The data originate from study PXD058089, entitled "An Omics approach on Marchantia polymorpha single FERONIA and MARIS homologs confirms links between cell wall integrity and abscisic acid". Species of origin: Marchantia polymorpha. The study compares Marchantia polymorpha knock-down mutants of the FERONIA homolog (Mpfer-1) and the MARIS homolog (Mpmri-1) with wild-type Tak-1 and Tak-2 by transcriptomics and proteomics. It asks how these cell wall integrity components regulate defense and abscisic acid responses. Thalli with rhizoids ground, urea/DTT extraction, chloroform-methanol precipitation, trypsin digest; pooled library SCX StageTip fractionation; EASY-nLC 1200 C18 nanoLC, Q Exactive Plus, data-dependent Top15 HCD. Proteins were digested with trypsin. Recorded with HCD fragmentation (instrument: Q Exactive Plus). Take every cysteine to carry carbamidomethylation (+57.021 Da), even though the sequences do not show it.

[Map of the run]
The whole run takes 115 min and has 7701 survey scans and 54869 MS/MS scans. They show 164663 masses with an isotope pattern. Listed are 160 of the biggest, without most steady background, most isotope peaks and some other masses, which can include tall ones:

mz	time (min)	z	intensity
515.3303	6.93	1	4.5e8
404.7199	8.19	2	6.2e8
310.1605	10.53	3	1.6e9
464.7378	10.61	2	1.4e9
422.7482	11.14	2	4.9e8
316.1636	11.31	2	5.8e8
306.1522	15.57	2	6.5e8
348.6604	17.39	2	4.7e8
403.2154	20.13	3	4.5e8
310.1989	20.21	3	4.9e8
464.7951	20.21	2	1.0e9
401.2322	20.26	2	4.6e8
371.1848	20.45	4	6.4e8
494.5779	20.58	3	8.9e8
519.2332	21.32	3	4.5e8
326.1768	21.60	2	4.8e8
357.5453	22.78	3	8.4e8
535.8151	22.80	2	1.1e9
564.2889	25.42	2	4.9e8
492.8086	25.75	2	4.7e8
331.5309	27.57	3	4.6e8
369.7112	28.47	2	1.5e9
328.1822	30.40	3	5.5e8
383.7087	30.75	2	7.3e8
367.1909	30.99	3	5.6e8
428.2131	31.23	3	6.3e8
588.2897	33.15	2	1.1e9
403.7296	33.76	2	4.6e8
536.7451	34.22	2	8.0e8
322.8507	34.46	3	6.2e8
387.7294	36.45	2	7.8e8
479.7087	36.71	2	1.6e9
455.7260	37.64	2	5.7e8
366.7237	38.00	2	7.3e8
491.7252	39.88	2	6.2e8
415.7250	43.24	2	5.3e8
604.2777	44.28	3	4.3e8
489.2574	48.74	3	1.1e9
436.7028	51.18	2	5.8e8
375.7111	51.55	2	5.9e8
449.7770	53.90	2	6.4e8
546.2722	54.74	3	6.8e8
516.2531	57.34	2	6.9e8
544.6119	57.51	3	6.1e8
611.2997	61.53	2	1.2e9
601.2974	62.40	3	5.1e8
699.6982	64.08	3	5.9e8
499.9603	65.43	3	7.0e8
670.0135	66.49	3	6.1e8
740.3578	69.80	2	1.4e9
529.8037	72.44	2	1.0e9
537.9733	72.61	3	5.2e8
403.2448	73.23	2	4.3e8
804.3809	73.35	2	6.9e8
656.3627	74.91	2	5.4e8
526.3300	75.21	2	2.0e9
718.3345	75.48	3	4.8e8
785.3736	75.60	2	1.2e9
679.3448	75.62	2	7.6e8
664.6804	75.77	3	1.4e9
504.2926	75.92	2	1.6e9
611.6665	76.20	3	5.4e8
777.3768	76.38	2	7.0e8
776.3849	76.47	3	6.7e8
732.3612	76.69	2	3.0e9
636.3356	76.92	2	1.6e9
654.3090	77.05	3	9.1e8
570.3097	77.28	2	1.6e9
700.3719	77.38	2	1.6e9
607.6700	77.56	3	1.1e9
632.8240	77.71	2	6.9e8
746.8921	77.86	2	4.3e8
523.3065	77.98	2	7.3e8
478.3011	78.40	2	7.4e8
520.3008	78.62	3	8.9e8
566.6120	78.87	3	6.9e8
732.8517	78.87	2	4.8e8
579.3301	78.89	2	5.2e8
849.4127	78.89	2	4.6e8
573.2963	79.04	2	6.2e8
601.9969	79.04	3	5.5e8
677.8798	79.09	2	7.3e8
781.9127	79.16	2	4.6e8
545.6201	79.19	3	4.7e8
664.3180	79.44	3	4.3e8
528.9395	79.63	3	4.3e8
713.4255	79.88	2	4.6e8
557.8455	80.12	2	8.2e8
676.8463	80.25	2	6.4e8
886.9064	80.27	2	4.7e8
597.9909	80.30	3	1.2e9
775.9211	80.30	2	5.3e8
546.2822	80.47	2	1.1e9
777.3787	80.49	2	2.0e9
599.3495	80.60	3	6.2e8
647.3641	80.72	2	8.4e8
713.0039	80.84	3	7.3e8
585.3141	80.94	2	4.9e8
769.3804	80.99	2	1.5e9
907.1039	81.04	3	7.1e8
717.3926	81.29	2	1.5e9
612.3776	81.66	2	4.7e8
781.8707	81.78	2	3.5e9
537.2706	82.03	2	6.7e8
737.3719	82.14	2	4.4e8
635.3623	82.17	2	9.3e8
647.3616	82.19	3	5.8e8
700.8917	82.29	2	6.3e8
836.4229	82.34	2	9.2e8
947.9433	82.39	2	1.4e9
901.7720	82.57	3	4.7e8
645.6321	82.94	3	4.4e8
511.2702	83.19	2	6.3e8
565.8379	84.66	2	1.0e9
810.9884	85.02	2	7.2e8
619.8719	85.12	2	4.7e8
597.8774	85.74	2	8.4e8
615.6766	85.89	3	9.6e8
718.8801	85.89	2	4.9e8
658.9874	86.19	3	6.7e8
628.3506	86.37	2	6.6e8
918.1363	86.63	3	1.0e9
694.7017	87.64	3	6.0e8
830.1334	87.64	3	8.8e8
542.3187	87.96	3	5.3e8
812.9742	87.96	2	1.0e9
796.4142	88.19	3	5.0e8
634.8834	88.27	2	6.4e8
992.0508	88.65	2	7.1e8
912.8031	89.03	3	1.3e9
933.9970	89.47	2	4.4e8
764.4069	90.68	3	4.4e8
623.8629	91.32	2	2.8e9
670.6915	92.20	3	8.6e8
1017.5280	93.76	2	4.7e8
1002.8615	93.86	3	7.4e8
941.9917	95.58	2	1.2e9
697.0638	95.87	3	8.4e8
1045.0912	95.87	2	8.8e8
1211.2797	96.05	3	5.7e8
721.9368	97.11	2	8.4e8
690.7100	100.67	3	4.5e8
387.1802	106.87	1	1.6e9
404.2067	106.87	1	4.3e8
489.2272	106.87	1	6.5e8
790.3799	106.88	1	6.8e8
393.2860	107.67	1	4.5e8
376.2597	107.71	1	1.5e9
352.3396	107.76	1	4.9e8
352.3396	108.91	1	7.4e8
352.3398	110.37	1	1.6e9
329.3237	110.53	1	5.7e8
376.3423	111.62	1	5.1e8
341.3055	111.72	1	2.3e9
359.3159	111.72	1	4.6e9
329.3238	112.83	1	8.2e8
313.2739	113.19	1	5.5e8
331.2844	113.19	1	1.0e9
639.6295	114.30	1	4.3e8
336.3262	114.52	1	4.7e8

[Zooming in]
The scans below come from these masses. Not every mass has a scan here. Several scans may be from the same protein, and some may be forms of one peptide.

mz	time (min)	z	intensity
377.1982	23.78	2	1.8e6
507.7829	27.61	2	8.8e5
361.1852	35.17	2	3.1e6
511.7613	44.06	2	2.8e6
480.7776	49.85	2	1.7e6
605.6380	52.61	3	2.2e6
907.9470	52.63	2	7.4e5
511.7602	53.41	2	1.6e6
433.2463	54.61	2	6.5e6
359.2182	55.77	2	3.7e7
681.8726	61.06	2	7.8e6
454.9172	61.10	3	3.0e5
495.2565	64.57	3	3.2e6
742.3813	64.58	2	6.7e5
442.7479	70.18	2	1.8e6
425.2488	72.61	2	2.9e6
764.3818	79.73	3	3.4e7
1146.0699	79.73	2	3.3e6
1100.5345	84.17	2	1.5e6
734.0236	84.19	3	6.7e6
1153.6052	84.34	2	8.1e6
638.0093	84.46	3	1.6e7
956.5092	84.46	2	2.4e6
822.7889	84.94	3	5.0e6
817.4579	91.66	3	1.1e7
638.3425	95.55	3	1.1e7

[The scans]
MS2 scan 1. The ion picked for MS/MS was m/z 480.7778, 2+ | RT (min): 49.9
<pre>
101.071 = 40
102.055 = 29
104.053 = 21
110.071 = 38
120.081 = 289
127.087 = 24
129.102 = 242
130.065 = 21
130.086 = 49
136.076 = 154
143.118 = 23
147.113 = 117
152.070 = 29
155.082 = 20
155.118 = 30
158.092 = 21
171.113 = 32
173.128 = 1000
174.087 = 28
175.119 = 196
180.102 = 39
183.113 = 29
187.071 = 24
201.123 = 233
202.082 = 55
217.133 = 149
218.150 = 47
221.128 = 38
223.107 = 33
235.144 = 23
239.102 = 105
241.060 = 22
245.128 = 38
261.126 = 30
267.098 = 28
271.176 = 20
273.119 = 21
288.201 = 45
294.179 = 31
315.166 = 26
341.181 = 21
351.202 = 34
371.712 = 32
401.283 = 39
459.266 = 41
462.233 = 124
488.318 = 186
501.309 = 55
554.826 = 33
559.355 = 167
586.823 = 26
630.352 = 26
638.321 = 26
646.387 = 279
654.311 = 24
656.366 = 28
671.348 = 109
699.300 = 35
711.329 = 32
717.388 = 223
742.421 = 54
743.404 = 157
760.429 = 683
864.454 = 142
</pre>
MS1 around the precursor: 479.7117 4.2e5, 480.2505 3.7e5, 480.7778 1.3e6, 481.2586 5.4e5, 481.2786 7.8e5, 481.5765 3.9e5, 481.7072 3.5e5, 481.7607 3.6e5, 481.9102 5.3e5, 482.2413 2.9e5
Assignment: SLNSASILR 99%
Protein: RCK N-terminal domain-containing protein (Mp_6g03340, A0AAF6BN40)
Marked peaks:
158.09: y_1-NH3
173.13: a_2
174.09: internal NS-CO
175.12: y_1
183.11: b_2-H2O
201.12: b_2
202.08: internal NS
271.18: y_2-NH3
273.12: internal NSA
288.20: y_2
315.17: b_3
371.71: y_7-H2O++
401.28: y_3
488.32: y_4
559.36: y_5
646.39: y_6
742.42: y_7-H2O
743.40: y_7-NH3
760.43: y_7

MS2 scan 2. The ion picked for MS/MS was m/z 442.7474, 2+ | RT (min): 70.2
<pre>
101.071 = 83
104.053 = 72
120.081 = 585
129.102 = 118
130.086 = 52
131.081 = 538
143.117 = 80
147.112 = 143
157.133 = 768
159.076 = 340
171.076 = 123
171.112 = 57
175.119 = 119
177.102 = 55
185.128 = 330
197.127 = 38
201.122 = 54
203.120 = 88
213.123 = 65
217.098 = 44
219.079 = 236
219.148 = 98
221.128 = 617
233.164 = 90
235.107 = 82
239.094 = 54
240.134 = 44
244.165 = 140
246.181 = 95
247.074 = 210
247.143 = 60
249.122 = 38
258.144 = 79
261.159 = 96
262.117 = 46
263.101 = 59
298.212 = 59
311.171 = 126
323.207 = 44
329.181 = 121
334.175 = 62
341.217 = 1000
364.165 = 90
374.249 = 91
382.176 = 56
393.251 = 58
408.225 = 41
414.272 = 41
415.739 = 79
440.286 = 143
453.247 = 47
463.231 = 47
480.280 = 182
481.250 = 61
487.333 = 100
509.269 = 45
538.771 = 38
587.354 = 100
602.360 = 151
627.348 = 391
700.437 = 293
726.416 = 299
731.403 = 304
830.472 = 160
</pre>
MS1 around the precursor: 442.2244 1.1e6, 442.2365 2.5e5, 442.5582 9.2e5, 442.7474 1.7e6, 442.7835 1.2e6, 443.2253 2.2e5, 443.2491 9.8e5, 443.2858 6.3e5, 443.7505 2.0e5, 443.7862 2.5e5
Assignment: SAVFSFVK 99%
Protein: Coproporphyrinogen oxidase (Mp_4g14070, A0AAF6B9Q8)
Marked peaks:
120.08: immonium F
129.10: y_1-H2O
130.09: y_1-NH3
131.08: a_2
147.11: y_1
159.08: b_2
240.13: b_3-H2O
246.18: y_2
258.14: b_3
334.18: internal VFS
364.17: internal FSF-H2O
382.18: internal FSF
393.25: y_3
480.28: y_4
627.35: y_5
726.42: y_6
Looks chimeric with: TFDMVEDIAKR/3 at m/z 442.22, with y_1 175.12, b_2 249.12, y_3 374.25, y_4 487.33, y_5 602.36, y_6 731.40, y_7 830.47

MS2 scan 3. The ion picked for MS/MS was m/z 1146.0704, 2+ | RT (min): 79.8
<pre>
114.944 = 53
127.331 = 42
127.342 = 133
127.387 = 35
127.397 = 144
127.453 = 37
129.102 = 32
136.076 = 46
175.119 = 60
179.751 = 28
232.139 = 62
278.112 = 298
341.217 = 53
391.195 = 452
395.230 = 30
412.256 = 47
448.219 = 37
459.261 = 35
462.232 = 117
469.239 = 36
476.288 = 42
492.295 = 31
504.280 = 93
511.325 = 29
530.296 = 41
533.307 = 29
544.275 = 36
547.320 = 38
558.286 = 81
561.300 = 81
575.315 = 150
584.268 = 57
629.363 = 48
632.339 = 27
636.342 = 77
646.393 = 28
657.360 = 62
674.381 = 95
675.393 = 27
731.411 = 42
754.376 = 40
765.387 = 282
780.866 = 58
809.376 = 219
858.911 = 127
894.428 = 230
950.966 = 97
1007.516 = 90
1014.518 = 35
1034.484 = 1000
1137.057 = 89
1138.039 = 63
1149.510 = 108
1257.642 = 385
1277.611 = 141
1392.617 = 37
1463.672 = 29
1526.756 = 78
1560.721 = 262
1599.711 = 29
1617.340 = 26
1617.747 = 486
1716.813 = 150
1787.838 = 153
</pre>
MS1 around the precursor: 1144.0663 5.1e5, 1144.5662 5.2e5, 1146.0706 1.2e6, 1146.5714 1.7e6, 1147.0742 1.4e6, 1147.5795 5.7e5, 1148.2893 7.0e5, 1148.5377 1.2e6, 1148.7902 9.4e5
Assignment: YNLIAVGPADKDPGDEGSFIGR 99%
Protein: Uncharacterized protein (AXG93_3856s1250, A0A176VXW9)
Marked peaks:
136.08: immonium Y
175.12: y_1
232.14: y_2
278.11: b_2
341.22: internal NLI
391.20: b_3
412.26: internal NLIA
476.29: a_4
492.30: y_4
504.28: b_4
547.32: a_5
558.29: b_5-NH3
575.32: b_5
636.34: y_6
646.39: a_6
657.36: b_6-NH3
674.38: b_6
731.41: b_7
765.39: y_7
780.87: y_15++
809.38: y_16++
858.91: y_17++
894.43: y_18++
950.97: y_19++
1007.52: y_20++
1014.52: b_10
1034.48: y_10
1137.06: parent-H2O++
1149.51: y_11
1257.64: b_12
1277.61: y_12
1392.62: y_13
1463.67: y_14
1526.76: b_15
1560.72: y_15
1617.75: y_16
1716.81: y_17
1787.84: y_18

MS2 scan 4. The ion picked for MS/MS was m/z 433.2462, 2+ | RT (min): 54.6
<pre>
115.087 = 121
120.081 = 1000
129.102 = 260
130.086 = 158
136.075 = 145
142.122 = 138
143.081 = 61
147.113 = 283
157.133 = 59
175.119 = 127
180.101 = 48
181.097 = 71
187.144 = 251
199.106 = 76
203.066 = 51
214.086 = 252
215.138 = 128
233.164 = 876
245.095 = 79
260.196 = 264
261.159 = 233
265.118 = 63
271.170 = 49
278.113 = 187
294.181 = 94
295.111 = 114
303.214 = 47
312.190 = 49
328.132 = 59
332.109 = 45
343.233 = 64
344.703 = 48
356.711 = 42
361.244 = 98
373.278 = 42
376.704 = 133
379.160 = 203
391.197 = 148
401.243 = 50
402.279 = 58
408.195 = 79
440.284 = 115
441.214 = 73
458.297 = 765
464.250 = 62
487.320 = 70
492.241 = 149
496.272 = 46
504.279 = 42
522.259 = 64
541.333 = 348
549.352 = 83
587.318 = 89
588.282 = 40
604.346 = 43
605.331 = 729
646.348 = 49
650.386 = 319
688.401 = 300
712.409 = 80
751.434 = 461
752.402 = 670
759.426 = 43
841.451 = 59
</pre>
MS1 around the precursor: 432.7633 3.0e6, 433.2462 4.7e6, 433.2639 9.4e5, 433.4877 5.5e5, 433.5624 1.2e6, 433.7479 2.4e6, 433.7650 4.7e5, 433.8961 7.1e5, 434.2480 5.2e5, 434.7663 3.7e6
Assignment: LFM[Oxidation]PTIK 99%
Protein: Uncharacterized protein (AXG93_3856s1250, A0A176VXW9)
Marked peaks:
120.08: immonium F
129.10: y_1-H2O
130.09: y_1-NH3
147.11: y_1
181.10: internal PT-H2O
199.11: internal PT
233.16: a_2
245.10: internal M[Oxidation]P
260.20: y_2
261.16: b_2
294.18: internal PTI-H2O
295.11: internal FM[Oxidation]
312.19: internal PTI
343.23: y_3-H2O
344.70: y_6-CH4SO++
361.24: y_3
376.70: y_6++
401.24: parent-CH4SO++
408.20: b_3
440.28: y_4-H2O
458.30: y_4
541.33: y_5-CH4SO
587.32: y_5-H2O
588.28: b_5-H2O
605.33: y_5
688.40: y_6-CH4SO
752.40: y_6
Looks chimeric with: ITYNIIK/2 at m/z 432.76, with b_2 215.14, y_3 373.28, y_4 487.32, b_4 492.24, y_5 650.39, y_6 751.43

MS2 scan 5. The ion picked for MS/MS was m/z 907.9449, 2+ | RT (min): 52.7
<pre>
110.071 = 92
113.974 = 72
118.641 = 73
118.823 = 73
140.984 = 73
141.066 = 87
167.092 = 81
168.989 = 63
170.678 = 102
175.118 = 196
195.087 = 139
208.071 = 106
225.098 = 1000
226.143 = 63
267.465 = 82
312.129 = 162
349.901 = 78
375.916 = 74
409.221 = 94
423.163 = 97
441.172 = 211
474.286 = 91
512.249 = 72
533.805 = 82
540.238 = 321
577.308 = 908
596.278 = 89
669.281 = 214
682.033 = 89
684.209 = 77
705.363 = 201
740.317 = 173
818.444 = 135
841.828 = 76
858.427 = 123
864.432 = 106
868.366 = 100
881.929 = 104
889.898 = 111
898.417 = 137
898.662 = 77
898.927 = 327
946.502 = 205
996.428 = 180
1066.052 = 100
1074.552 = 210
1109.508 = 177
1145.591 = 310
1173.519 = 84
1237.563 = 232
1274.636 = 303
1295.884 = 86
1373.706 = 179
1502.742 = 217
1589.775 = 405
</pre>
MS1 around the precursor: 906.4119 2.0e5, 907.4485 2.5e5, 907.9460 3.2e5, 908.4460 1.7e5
Assignment: SHSEVEAQQLQPAFSR picked at isotope +1 99%
Protein: Coproporphyrinogen oxidase (Mp_4g14070, A0AAF6B9Q8)
Marked peaks:
110.07: immonium H
175.12: y_1
225.10: b_2
312.13: b_3
409.22: y_3
423.16: b_4-H2O
441.17: b_4
540.24: b_5
577.31: y_5
669.28: b_6
705.36: y_6
740.32: b_7
818.44: y_7
868.37: b_8
898.42: parent-H2O++
898.93: parent-NH3++
946.50: y_8
996.43: b_9
1074.55: y_9
1109.51: b_10
1145.59: y_10
1237.56: b_11
1274.64: y_11
1373.71: y_12
1502.74: y_13
1589.78: y_14

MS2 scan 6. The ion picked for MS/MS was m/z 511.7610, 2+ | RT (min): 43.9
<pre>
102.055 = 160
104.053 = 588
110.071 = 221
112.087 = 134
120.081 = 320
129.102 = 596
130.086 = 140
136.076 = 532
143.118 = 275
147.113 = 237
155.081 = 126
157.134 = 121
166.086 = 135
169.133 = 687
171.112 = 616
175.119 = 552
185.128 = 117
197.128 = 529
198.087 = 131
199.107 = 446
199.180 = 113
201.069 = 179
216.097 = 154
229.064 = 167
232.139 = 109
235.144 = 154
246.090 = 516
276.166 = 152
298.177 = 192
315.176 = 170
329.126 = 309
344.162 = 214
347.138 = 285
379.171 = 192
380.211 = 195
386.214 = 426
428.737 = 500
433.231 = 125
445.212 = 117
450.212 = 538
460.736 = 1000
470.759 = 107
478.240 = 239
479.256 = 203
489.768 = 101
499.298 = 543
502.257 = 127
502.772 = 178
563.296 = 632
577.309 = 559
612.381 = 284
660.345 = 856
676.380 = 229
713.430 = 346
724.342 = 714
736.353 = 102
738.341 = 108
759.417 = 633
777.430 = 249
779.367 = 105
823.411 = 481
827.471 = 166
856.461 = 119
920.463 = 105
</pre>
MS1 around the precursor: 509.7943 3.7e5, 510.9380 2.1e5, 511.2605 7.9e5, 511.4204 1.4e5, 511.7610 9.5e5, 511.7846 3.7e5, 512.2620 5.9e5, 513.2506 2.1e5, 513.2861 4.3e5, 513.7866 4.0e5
Assignment: MNTLLAGM[Oxidation]R 99%
Protein: Uncharacterized protein (AXG93_3856s1250, A0A176VXW9)
Marked peaks:
104.05: immonium M
112.09: immonium R-NH3
175.12: y_1
229.06: b_2-NH3
246.09: b_2
315.18: y_3-CH4SO
329.13: b_3-H2O
347.14: b_3
379.17: y_3
380.21: y_7-H2O++
386.21: y_4-CH4SO
450.21: y_4
499.30: y_5-CH4SO
563.30: y_5
612.38: y_6-CH4SO
676.38: y_6
713.43: y_7-CH4SO
759.42: y_7-H2O
777.43: y_7
827.47: y_8-CH4SO

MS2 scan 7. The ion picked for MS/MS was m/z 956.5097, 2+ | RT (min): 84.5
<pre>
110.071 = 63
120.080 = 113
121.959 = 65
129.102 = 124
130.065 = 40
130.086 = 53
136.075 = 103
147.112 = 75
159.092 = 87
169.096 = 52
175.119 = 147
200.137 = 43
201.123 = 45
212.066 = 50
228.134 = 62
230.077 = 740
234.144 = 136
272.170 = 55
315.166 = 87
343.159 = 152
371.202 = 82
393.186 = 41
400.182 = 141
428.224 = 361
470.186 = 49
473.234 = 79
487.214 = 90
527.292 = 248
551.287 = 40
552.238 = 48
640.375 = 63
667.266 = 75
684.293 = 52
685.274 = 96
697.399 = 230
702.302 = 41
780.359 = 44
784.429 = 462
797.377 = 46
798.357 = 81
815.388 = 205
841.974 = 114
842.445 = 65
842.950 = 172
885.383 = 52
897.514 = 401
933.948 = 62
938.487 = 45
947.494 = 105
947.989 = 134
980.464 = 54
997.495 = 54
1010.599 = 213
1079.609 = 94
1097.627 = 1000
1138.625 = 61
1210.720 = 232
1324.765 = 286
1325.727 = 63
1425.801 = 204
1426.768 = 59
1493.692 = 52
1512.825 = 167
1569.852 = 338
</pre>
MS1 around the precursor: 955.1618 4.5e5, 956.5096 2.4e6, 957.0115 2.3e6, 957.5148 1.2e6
Assignment: DNIGSTNISLLSGIVGHSK 99%
Protein: Uncharacterized protein (AXG93_3856s1250, A0A176VXW9)
Marked peaks:
110.07: immonium H
129.10: y_1-H2O
130.09: y_1-NH3
147.11: y_1
200.14: internal NI-CO
201.12: internal IS
212.07: b_2-H2O
228.13: internal NI
230.08: b_2
234.14: y_2
315.17: a_3
343.16: b_3
371.20: y_3
400.18: b_4
428.22: y_4
470.19: b_5-NH3
487.21: b_5
527.29: y_5
640.38: y_6
684.29: b_7-H2O
685.27: b_7-NH3
697.40: y_7
702.30: b_7
784.43: y_8
797.38: b_8-H2O
798.36: b_8-NH3
815.39: b_8
841.97: y_17++
885.38: b_9-NH3
897.51: y_9
947.49: parent-H2O++
947.99: parent-NH3++
997.50: b_10-H2O
1010.60: y_10
1079.61: y_11-H2O
1097.63: y_11
1210.72: y_12
1324.77: y_13
1425.80: y_14
1512.83: y_15
1569.85: y_16

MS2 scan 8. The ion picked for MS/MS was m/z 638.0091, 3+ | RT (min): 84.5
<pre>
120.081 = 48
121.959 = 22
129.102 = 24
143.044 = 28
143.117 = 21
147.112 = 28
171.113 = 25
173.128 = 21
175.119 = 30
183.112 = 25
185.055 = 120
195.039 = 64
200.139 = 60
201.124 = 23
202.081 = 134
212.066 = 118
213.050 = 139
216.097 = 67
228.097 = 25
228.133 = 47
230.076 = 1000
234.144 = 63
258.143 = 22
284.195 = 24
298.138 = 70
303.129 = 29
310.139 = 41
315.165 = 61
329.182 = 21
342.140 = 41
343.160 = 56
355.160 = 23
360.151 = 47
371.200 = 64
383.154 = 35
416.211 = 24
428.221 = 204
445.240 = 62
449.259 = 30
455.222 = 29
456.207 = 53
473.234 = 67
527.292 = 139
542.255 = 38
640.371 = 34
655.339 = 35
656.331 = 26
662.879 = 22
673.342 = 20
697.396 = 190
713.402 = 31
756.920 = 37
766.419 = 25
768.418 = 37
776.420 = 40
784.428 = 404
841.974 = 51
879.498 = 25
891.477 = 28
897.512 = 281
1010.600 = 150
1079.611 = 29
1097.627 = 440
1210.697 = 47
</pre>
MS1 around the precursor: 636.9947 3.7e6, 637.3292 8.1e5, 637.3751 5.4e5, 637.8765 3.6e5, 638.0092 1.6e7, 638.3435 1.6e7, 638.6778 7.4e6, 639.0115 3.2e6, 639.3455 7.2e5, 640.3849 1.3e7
Same neutral mass as scan 7, in a different charge state and at about the same time. Recurring here: that scan's y_6, y_7, y_8, y_9, y_10, y_11, y_12 and y_17++.
Assignment: DNIGSTNISLLSGIVGHSK 99%
Protein: Uncharacterized protein (AXG93_3856s1250, A0A176VXW9)
Marked peaks:
129.10: y_1-H2O
143.12: internal IG-CO
147.11: y_1
171.11: internal IG
173.13: internal IS-CO
183.11: internal IS-H2O
200.14: internal NI-CO
201.12: internal IS
202.08: a_2
212.07: b_2-H2O
213.05: b_2-NH3
216.10: internal TN
228.13: internal NI
230.08: b_2
234.14: y_2
258.14: internal IGS
303.13: internal STN
315.17: a_3
329.18: internal TNI
343.16: b_3
360.15: internal GSTN
371.20: y_3
383.15: b_4-NH3
416.21: internal STNI
428.22: y_4
449.26: y_9++
527.29: y_5
640.37: y_6
662.88: y_13++
697.40: y_7
713.40: y_14++
756.92: y_15++
766.42: y_8-H2O
776.42: y_16-H2O++
784.43: y_8
841.97: y_17++
879.50: y_9-H2O
897.51: y_9
1010.60: y_10
1079.61: y_11-H2O
1097.63: y_11
1210.70: y_12

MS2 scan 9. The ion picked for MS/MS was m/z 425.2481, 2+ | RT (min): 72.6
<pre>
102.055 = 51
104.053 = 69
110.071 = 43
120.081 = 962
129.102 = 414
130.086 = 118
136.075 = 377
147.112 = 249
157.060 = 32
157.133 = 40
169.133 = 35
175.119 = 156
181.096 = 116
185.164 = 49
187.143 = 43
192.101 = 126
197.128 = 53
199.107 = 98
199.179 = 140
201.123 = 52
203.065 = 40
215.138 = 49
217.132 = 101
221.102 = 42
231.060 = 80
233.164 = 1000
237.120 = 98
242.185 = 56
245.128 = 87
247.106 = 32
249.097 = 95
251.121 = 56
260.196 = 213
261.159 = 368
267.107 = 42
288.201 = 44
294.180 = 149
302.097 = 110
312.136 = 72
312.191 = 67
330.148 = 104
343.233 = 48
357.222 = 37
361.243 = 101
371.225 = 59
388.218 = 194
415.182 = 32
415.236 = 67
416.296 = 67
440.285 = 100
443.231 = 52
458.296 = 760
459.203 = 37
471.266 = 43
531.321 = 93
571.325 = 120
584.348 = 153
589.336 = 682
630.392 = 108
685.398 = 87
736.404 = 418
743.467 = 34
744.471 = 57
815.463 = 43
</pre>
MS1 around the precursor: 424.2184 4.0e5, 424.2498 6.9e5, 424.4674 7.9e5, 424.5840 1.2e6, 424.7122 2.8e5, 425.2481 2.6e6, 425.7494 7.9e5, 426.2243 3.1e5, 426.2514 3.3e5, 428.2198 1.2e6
Relative to scan 4, the neutral mass is about 16.00 Da lighter. The peaks in common include scan 4's b_2, y_1, y_2, y_3 and y_4. Moved by the same mass: scan 4's y_5 to 589.34, y_6 to 736.40.
Assignment: LFMPTIK 99%
Protein: Uncharacterized protein (AXG93_3856s1250, A0A176VXW9)
Marked peaks:
104.05: immonium M
120.08: immonium F
129.10: y_1-H2O
130.09: y_1-NH3
147.11: y_1
181.10: internal PT-H2O
187.14: internal TI-CO
197.13: internal TI-H2O
199.11: internal PT
215.14: internal TI
233.16: a_2
242.19: y_2-H2O
260.20: y_2
261.16: b_2
294.18: internal PTI-H2O
312.14: internal MPT-H2O
312.19: internal PTI
330.15: internal MPT
343.23: y_3-H2O
361.24: y_3
440.29: y_4-H2O
443.23: internal MPTI
458.30: y_4
571.33: y_5-H2O
589.34: y_5
736.40: y_6

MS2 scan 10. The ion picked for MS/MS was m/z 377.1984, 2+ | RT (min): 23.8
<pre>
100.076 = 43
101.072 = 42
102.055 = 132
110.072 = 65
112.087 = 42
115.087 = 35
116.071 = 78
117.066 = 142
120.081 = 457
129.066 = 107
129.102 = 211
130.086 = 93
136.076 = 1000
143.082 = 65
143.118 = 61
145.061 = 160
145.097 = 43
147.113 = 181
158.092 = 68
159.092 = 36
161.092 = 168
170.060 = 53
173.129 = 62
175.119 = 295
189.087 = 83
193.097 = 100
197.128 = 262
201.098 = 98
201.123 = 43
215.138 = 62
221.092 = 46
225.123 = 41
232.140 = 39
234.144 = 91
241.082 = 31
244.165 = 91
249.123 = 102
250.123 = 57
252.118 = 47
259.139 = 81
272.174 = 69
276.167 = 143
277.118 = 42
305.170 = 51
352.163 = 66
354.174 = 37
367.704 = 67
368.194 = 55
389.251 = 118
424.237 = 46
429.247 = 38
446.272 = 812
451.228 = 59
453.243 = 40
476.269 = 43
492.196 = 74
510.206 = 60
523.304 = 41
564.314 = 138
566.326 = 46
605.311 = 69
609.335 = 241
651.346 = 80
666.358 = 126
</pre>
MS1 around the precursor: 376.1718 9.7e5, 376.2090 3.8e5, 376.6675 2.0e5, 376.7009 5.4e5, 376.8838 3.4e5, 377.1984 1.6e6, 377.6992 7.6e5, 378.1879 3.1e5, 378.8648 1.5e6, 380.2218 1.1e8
Assignment: SGYGITR 99%
Protein: Coproporphyrinogen oxidase (Mp_4g14070, A0AAF6B9Q8)
Marked peaks:
112.09: immonium R-NH3
117.07: a_2
136.08: immonium Y
145.06: b_2
158.09: y_1-NH3
175.12: y_1
193.10: internal GY-CO
197.13: internal IT-H2O
215.14: internal IT
221.09: internal GY
259.14: y_2-NH3
276.17: y_2
305.17: y_5++
368.19: parent-H2O++
389.25: y_3
429.25: y_4-NH3
446.27: y_4
609.34: y_5
666.36: y_6

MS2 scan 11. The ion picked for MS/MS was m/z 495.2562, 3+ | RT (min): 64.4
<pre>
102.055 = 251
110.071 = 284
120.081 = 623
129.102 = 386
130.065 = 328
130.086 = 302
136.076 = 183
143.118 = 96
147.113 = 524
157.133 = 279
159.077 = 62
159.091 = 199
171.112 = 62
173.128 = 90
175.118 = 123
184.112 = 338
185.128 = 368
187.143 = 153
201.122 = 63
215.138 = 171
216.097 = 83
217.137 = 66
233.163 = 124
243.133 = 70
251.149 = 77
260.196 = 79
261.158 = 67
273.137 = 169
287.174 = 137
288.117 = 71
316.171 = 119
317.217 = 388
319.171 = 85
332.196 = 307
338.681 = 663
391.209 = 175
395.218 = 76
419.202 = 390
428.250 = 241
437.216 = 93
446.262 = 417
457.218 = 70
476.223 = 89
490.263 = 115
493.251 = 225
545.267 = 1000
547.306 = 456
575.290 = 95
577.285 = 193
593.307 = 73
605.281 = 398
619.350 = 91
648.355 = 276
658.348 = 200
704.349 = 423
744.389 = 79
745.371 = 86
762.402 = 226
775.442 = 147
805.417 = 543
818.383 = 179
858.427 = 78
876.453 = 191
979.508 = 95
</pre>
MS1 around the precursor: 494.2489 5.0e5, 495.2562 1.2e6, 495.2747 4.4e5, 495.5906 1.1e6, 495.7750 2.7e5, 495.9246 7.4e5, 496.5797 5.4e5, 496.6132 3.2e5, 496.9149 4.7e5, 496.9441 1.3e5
Assignment: EGLHWVNTTEGLK 99%
Protein: Uncharacterized protein (AXG93_3856s1250, A0A176VXW9)
Marked peaks:
102.06: a_1
110.07: immonium H
129.10: y_1-H2O
130.09: y_1-NH3
147.11: y_1
159.08: a_2
159.09: immonium W
260.20: y_2
288.12: internal TEG
316.17: y_6-NH3++
317.22: y_3
419.20: b_4-H2O
428.25: y_4-H2O
437.22: b_4
446.26: y_4
547.31: y_5
605.28: b_5-H2O
648.36: y_6
704.35: b_6-H2O
744.39: y_7-H2O
745.37: y_7-NH3
762.40: y_7
818.38: b_7-H2O

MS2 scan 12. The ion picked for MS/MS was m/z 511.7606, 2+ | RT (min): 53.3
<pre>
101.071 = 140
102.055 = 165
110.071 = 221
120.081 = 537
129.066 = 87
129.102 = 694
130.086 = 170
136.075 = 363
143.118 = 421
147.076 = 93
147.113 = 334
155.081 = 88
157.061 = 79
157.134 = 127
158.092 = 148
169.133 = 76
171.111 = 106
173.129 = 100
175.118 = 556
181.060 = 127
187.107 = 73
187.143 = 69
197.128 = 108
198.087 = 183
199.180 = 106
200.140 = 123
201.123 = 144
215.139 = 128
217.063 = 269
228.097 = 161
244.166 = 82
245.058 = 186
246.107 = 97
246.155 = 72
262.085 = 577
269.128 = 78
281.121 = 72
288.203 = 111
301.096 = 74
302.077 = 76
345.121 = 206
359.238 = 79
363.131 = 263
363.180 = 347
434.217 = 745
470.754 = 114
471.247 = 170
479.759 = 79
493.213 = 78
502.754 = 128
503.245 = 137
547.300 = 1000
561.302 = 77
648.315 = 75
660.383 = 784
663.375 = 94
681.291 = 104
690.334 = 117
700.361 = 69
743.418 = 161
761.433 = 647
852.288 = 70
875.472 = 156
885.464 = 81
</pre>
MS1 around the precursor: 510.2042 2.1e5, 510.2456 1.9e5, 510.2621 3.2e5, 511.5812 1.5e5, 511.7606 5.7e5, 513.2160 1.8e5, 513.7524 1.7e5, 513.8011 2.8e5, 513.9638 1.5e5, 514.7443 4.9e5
Assignment: M[Oxidation]NTLLAGMR 99%
Protein: Uncharacterized protein (AXG93_3856s1250, A0A176VXW9)
Marked peaks:
101.07: internal AG-CO
129.07: internal AG
158.09: y_1-NH3
175.12: y_1
187.14: internal TL-CO
197.13: internal TL-H2O
198.09: b_2-CH4SO
215.14: internal TL
245.06: b_2-NH3
262.09: b_2
345.12: b_3-H2O
363.13: b_3
363.18: y_3
434.22: y_4
479.76: parent-CH4SO++
502.75: parent-H2O++
503.25: parent-NH3++
547.30: y_5
660.38: y_6
743.42: y_7-H2O
761.43: y_7
875.47: y_8

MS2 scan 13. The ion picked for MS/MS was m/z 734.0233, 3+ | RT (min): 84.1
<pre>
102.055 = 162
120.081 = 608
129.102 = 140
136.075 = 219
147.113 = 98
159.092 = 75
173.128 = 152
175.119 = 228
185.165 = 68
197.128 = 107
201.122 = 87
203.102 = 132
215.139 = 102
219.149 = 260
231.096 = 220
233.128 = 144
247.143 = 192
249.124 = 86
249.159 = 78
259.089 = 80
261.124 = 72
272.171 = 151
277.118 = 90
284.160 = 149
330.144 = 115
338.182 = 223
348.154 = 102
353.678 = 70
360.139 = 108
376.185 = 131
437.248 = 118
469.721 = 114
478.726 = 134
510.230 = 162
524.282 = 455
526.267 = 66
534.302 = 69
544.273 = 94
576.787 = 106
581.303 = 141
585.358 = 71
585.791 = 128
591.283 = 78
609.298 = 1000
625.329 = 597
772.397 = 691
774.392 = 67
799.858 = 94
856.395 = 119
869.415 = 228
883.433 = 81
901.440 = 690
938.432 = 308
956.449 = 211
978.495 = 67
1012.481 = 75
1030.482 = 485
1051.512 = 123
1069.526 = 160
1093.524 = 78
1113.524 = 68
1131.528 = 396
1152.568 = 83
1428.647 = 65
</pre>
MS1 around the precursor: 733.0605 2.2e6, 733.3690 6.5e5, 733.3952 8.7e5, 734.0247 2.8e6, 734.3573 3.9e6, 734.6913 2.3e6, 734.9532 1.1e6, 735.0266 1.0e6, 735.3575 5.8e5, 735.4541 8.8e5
Assignment: TVDHGVPYSLTEEFTSVYR 99%
Protein: Uncharacterized protein (AXG93_3856s1250, A0A176VXW9)
Marked peaks:
102.06: immonium E
120.08: immonium F
136.08: immonium Y
173.13: a_2
175.12: y_1
197.13: internal VP
201.12: b_2
203.10: internal TE-CO
215.14: internal LT
231.10: internal TE
233.13: internal PY-CO
249.12: internal FT
261.12: internal PY
277.12: internal EF
330.14: internal PYS-H2O
338.18: y_2
348.15: internal PYS
353.68: b_7++
360.14: internal TEE
437.25: y_3
469.72: b_9-H2O++
478.73: b_9++
510.23: b_5
524.28: y_4
526.27: b_10-H2O++
576.79: b_11-H2O++
581.30: a_6
585.79: b_11++
591.28: b_6-H2O
609.30: b_6
625.33: y_5
772.40: y_6
869.42: b_8
883.43: y_7-H2O
901.44: y_7
938.43: b_9-H2O
956.45: b_9
1012.48: y_8-H2O
1030.48: y_8
1051.51: b_10-H2O
1069.53: b_10
1113.52: y_9-H2O
1131.53: y_9
1152.57: b_11-H2O

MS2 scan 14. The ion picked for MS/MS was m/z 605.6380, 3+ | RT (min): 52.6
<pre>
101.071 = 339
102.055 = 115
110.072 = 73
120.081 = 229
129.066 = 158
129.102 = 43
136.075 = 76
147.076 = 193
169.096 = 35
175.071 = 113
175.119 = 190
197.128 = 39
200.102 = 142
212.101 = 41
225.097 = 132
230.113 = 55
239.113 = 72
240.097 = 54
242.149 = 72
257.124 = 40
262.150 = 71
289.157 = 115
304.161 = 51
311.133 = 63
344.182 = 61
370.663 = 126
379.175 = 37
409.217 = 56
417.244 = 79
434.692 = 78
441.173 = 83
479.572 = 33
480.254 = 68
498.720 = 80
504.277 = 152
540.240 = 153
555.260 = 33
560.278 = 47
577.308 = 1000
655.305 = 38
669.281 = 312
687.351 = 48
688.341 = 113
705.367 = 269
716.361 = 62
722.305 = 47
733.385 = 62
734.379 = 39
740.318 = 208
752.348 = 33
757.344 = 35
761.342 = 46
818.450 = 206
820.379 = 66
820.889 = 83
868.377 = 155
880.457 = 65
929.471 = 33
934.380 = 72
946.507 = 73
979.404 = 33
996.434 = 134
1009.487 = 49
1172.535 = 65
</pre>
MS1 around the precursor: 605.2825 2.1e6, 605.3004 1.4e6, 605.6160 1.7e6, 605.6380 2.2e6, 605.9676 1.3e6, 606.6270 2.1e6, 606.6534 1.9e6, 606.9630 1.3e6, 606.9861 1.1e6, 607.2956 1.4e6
Assignment: SHSEVEAQQLQPAFSR picked at isotope +1 90%
Protein: Coproporphyrinogen oxidase (Mp_4g14070, A0AAF6B9Q8)
Marked peaks:
101.07: immonium Q
102.06: immonium E
110.07: immonium H
120.08: immonium F
169.10: internal PA
175.12: y_1
200.10: internal AQ
225.10: b_2
242.15: internal QL
257.12: internal QQ
262.15: y_2
289.16: y_5++
344.18: y_6-H2O++
370.66: b_7++
409.22: y_3
434.69: b_8++
441.17: b_4
480.25: y_4
498.72: b_9++
540.24: b_5
555.26: b_10++
560.28: y_5-NH3
577.31: y_5
669.28: b_6
688.34: y_6-NH3
705.37: y_6
722.31: b_7-H2O
740.32: b_7
818.45: y_7
820.38: b_15++
868.38: b_8
946.51: y_8
979.40: b_9-NH3
996.43: b_9

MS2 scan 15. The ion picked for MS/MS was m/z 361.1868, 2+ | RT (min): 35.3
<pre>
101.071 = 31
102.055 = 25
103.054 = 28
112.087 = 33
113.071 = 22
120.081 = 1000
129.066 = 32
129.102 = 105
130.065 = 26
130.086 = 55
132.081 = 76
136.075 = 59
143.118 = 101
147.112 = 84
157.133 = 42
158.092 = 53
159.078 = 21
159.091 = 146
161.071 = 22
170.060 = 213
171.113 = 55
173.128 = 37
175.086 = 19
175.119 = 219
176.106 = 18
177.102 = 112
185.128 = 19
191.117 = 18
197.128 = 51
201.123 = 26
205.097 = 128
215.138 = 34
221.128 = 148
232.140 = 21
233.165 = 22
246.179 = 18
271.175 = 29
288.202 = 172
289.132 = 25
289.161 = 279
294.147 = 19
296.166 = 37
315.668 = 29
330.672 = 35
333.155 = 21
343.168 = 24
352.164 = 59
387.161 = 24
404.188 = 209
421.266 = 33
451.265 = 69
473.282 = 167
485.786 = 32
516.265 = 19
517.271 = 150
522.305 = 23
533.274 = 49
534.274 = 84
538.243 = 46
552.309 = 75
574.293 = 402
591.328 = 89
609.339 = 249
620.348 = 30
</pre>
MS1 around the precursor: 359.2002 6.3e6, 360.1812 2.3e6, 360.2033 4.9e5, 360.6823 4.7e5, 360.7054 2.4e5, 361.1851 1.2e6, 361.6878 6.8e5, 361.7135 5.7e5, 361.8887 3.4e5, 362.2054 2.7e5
Assignment: FGLDGGR 99%
Protein: Coproporphyrinogen oxidase (Mp_4g14070, A0AAF6B9Q8)
Marked peaks:
112.09: immonium R-NH3
120.08: immonium F
143.12: internal GL-CO
158.09: y_1-NH3
171.11: internal GL
175.12: y_1
177.10: a_2
205.10: b_2
232.14: y_2
289.16: y_3
387.16: y_4-NH3
404.19: y_4
517.27: y_5
574.29: y_6

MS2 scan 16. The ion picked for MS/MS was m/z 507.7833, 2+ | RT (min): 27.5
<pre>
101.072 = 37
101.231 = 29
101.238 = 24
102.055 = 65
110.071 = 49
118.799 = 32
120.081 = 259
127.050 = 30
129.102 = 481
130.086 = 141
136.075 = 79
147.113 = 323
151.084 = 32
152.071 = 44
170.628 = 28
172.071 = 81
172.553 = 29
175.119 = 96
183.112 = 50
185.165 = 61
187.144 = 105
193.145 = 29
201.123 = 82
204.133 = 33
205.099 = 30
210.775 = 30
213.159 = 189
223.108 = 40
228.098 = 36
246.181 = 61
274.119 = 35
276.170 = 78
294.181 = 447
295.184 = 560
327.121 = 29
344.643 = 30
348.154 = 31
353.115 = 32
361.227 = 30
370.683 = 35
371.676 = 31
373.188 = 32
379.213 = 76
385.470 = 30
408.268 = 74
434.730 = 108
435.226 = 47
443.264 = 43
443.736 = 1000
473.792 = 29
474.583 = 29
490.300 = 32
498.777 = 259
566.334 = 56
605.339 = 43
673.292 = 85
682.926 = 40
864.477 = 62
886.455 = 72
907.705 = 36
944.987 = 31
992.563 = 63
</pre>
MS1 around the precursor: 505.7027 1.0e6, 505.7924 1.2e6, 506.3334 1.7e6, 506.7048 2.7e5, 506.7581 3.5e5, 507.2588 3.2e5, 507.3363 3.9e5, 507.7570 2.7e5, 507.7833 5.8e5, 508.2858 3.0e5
Assignment: no peptide assigned

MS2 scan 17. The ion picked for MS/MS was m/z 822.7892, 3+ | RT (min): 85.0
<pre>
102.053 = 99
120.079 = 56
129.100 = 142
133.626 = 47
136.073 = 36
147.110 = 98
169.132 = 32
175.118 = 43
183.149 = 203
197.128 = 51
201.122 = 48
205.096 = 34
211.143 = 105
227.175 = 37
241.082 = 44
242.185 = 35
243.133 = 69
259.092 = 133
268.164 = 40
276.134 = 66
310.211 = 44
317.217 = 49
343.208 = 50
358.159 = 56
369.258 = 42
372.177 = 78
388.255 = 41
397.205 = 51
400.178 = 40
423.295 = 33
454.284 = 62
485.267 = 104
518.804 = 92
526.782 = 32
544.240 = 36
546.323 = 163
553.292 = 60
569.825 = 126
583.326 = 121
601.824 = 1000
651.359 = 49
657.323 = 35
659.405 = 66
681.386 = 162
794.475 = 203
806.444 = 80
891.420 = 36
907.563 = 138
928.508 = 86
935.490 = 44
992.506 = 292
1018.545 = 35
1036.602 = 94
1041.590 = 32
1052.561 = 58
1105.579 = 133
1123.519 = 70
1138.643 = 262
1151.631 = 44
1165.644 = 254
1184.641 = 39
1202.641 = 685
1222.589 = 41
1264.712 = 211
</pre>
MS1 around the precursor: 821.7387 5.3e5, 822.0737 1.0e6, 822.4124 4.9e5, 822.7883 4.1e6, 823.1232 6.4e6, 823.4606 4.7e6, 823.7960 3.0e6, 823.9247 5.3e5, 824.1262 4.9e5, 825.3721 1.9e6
Assignment: IKNEPVLIEEVPLGEM[Oxidation]IGTAGIK 99%
Protein: Uncharacterized protein (AXG93_3856s1250, A0A176VXW9)
Marked peaks:
102.05: immonium E
147.11: y_1
169.13: internal PV-CO
183.15: internal PL-CO
197.13: internal PV
211.14: internal PL
227.18: internal LI
241.08: internal EE-H2O
242.19: b_2
243.13: internal IE
259.09: internal EE
268.16: internal PLG
310.21: internal PVL
317.22: y_3
358.16: internal EEV
372.18: internal IEE
388.26: y_4
397.21: internal PLGE
423.30: internal PVLI
454.28: b_8++
485.27: b_4
518.80: b_9++
544.24: internal PLGEM[Oxidation]
546.32: y_6
569.83: y_12-CH4SO++
583.33: b_10++
601.82: y_12++
651.36: y_13++
657.32: internal PLGEM[Oxidation]I
659.41: y_7
681.39: b_6
794.48: b_7
806.44: y_8
907.56: b_8
928.51: y_10-CH4SO
935.49: y_9
992.51: y_10
1036.60: b_9
1041.59: y_11-CH4SO
1105.58: y_11
1138.64: y_12-CH4SO
1165.64: b_10
1184.64: y_12-H2O
1202.64: y_12
1264.71: b_11

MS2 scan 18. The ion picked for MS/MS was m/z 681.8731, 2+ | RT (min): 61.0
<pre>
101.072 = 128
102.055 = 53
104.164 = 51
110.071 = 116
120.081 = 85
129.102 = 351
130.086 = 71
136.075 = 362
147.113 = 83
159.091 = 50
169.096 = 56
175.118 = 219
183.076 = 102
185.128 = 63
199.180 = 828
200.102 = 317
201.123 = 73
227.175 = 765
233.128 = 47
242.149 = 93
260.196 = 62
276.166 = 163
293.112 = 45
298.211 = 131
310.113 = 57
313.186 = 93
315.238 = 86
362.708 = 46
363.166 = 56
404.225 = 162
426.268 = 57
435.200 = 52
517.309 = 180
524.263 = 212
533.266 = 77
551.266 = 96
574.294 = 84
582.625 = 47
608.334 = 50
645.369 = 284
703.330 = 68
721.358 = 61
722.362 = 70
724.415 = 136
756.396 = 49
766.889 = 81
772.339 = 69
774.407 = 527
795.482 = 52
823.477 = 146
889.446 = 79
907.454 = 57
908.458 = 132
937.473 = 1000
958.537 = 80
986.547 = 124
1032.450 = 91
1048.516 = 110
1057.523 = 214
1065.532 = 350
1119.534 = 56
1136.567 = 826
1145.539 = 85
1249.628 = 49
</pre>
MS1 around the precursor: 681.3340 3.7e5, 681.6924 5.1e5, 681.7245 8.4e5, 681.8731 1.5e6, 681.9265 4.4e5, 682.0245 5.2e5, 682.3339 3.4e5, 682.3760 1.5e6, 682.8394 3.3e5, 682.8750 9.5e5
Assignment: LLAQYEQLQTR 99%
Protein: Uncharacterized protein (AXG93_1913s1460, A0A176WJK4)
Marked peaks:
101.07: immonium Q
102.06: immonium E
136.08: immonium Y
175.12: y_1
185.13: internal LA
199.18: a_2
200.10: internal AQ
227.18: b_2
242.15: internal QL
276.17: y_2
293.11: internal YE
298.21: b_3
313.19: internal LAQ
363.17: internal AQY
404.23: y_3
426.27: b_4
517.31: y_4
524.26: y_8-H2O++
533.27: y_8++
645.37: y_5
756.40: y_6-H2O
774.41: y_6
937.47: y_7
1065.53: y_8
1119.53: y_9-NH3
1136.57: y_9

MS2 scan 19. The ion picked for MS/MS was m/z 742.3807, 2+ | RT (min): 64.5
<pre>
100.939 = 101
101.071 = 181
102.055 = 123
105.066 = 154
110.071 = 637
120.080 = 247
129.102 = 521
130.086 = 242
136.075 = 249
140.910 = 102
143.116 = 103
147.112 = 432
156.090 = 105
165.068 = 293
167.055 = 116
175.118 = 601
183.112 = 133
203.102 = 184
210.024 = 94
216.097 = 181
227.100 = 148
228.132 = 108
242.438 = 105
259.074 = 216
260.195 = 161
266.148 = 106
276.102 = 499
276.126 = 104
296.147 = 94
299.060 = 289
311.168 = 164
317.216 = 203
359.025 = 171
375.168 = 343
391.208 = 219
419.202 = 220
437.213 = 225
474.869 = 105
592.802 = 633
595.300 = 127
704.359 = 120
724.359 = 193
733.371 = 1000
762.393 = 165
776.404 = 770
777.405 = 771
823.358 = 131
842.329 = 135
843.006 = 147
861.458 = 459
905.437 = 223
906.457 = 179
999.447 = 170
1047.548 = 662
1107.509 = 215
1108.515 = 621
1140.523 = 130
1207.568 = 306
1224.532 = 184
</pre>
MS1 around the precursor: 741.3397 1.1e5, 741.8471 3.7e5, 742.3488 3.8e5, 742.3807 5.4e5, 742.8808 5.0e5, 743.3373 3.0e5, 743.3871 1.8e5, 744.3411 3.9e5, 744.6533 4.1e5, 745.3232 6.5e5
The same neutral mass as scan 11, at another charge and at about the same time. Shared peaks include scan 11's b_4, y_1, y_2, y_3 and y_7.
Assignment: EGLHWVNTTEGLK 99%
Protein: Uncharacterized protein (AXG93_3856s1250, A0A176VXW9)
Marked peaks:
102.06: a_1
110.07: immonium H
129.10: y_1-H2O
130.09: y_1-NH3
147.11: y_1
260.20: y_2
317.22: y_3
419.20: b_4-H2O
437.21: b_4
592.80: y_10++
733.37: parent-H2O++
762.39: y_7
861.46: y_8
1047.55: y_9

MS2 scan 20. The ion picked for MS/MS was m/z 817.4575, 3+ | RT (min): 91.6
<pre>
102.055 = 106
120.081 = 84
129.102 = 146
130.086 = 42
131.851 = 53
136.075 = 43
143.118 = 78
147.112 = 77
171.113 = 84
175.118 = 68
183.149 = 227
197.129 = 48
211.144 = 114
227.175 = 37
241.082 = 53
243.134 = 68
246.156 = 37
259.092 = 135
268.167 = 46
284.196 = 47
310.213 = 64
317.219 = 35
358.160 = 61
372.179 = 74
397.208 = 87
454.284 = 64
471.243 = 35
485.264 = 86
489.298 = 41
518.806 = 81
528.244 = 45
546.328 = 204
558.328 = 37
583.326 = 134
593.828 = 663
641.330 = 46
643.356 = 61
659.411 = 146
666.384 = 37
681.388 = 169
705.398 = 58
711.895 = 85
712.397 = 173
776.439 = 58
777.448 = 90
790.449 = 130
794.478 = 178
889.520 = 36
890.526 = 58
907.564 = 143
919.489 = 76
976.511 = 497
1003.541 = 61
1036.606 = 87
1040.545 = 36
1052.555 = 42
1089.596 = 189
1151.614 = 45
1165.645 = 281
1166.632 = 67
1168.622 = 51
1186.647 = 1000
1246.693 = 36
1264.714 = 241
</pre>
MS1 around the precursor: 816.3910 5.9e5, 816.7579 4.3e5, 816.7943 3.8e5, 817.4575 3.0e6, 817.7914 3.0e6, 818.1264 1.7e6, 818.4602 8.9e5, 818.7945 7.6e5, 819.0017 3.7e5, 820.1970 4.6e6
Compared with scan 17, the neutral mass is about 16.00 Da lighter. The peaks in common include that scan's b_9++, b_10, b_10++, b_11, y_1, y_3, y_6 and y_7. Moved by the same mass: that scan's y_8 to 790.45, y_9 to 919.49, y_10 to 976.51, y_11 to 1089.60, y_12 to 1186.65.
Assignment: IKNEPVLIEEVPLGEMIGTAGIK 99%
Protein: Uncharacterized protein (AXG93_3856s1250, A0A176VXW9)
Marked peaks:
102.06: immonium E
129.10: y_1-H2O
130.09: y_1-NH3
143.12: internal LG-CO
147.11: y_1
171.11: internal LG
183.15: internal PL-CO
197.13: internal PV
211.14: internal PL
227.18: internal LI
241.08: internal EE-H2O
243.13: internal IE
259.09: internal EE
268.17: internal PLG
310.21: internal PVL
317.22: y_3
358.16: internal EEV
372.18: internal IEE
397.21: internal PLGE
454.28: b_8++
471.24: internal IEEV
485.26: b_4
489.30: y_5
518.81: b_9++
528.24: internal PLGEM
546.33: y_6
583.33: b_10++
593.83: y_12++
641.33: internal PLGEMI
643.36: y_13++
659.41: y_7
681.39: b_6
777.45: b_7-NH3
790.45: y_8
794.48: b_7
890.53: b_8-NH3
907.56: b_8
919.49: y_9
976.51: y_10
1036.61: b_9
1089.60: y_11
1165.65: b_10
1168.62: y_12-H2O
1186.65: y_12
1246.69: b_11-H2O
1264.71: b_11

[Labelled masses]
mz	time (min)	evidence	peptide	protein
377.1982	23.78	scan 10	SGYGITR	Coproporphyrinogen oxidase (A0AAF6B9Q8)
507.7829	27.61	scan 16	unknown	-
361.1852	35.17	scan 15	FGLDGGR	Coproporphyrinogen oxidase (A0AAF6B9Q8)
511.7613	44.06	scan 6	MNTLLAGM[Oxidation]R	Uncharacterized protein (A0A176VXW9)
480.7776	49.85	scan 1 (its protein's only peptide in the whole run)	SLNSASILR	RCK N-terminal domain-containing protein (A0AAF6BN40) (rests on one peptide)
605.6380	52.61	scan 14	SHSEVEAQQLQPAFSR picked at isotope +1	Coproporphyrinogen oxidase (A0AAF6B9Q8)
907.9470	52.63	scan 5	SHSEVEAQQLQPAFSR picked at isotope +1	Coproporphyrinogen oxidase (A0AAF6B9Q8)
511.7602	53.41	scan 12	M[Oxidation]NTLLAGMR	Uncharacterized protein (A0A176VXW9)
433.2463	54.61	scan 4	LFM[Oxidation]PTIK	Uncharacterized protein (A0A176VXW9)
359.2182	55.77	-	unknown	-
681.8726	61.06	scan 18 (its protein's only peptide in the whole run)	LLAQYEQLQTR	Uncharacterized protein (A0A176WJK4) (rests on one peptide)
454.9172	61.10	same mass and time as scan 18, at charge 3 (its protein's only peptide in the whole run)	LLAQYEQLQTR	Uncharacterized protein (A0A176WJK4) (rests on one peptide)
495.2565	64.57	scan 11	EGLHWVNTTEGLK	Uncharacterized protein (A0A176VXW9)
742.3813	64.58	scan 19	EGLHWVNTTEGLK	Uncharacterized protein (A0A176VXW9)
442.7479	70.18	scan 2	SAVFSFVK	Coproporphyrinogen oxidase (A0AAF6B9Q8)
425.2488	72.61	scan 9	LFMPTIK	Uncharacterized protein (A0A176VXW9)
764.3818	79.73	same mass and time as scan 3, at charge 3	YNLIAVGPADKDPGDEGSFIGR	Uncharacterized protein (A0A176VXW9)
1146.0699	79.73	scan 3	YNLIAVGPADKDPGDEGSFIGR	Uncharacterized protein (A0A176VXW9)
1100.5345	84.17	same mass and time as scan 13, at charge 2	TVDHGVPYSLTEEFTSVYR	Uncharacterized protein (A0A176VXW9)
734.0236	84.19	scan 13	TVDHGVPYSLTEEFTSVYR	Uncharacterized protein (A0A176VXW9)
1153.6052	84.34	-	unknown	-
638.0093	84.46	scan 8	DNIGSTNISLLSGIVGHSK	Uncharacterized protein (A0A176VXW9)
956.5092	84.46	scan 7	DNIGSTNISLLSGIVGHSK	Uncharacterized protein (A0A176VXW9)
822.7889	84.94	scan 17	IKNEPVLIEEVPLGEM[Oxidation]IGTAGIK	Uncharacterized protein (A0A176VXW9)
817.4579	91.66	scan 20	IKNEPVLIEEVPLGEMIGTAGIK	Uncharacterized protein (A0A176VXW9)
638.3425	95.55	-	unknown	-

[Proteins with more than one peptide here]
- Scans 2, 5, 10, 14 and 15: 4 peptides of Coproporphyrinogen oxidase (Mp_4g14070, A0AAF6B9Q8). These scans cover residues 66-81, 122-128, 287-294 and 344-350 of its 392 residues.
- Scans 3, 4, 6, 7, 8, 9, 11, 12, 13, 17, 19 and 20: 7 peptides of Uncharacterized protein (AXG93_3856s1250, A0A176VXW9). These scans cover residues 190-211, 457-465, 478-515, 535-557, 630-636 and 713-725 of its 766 residues.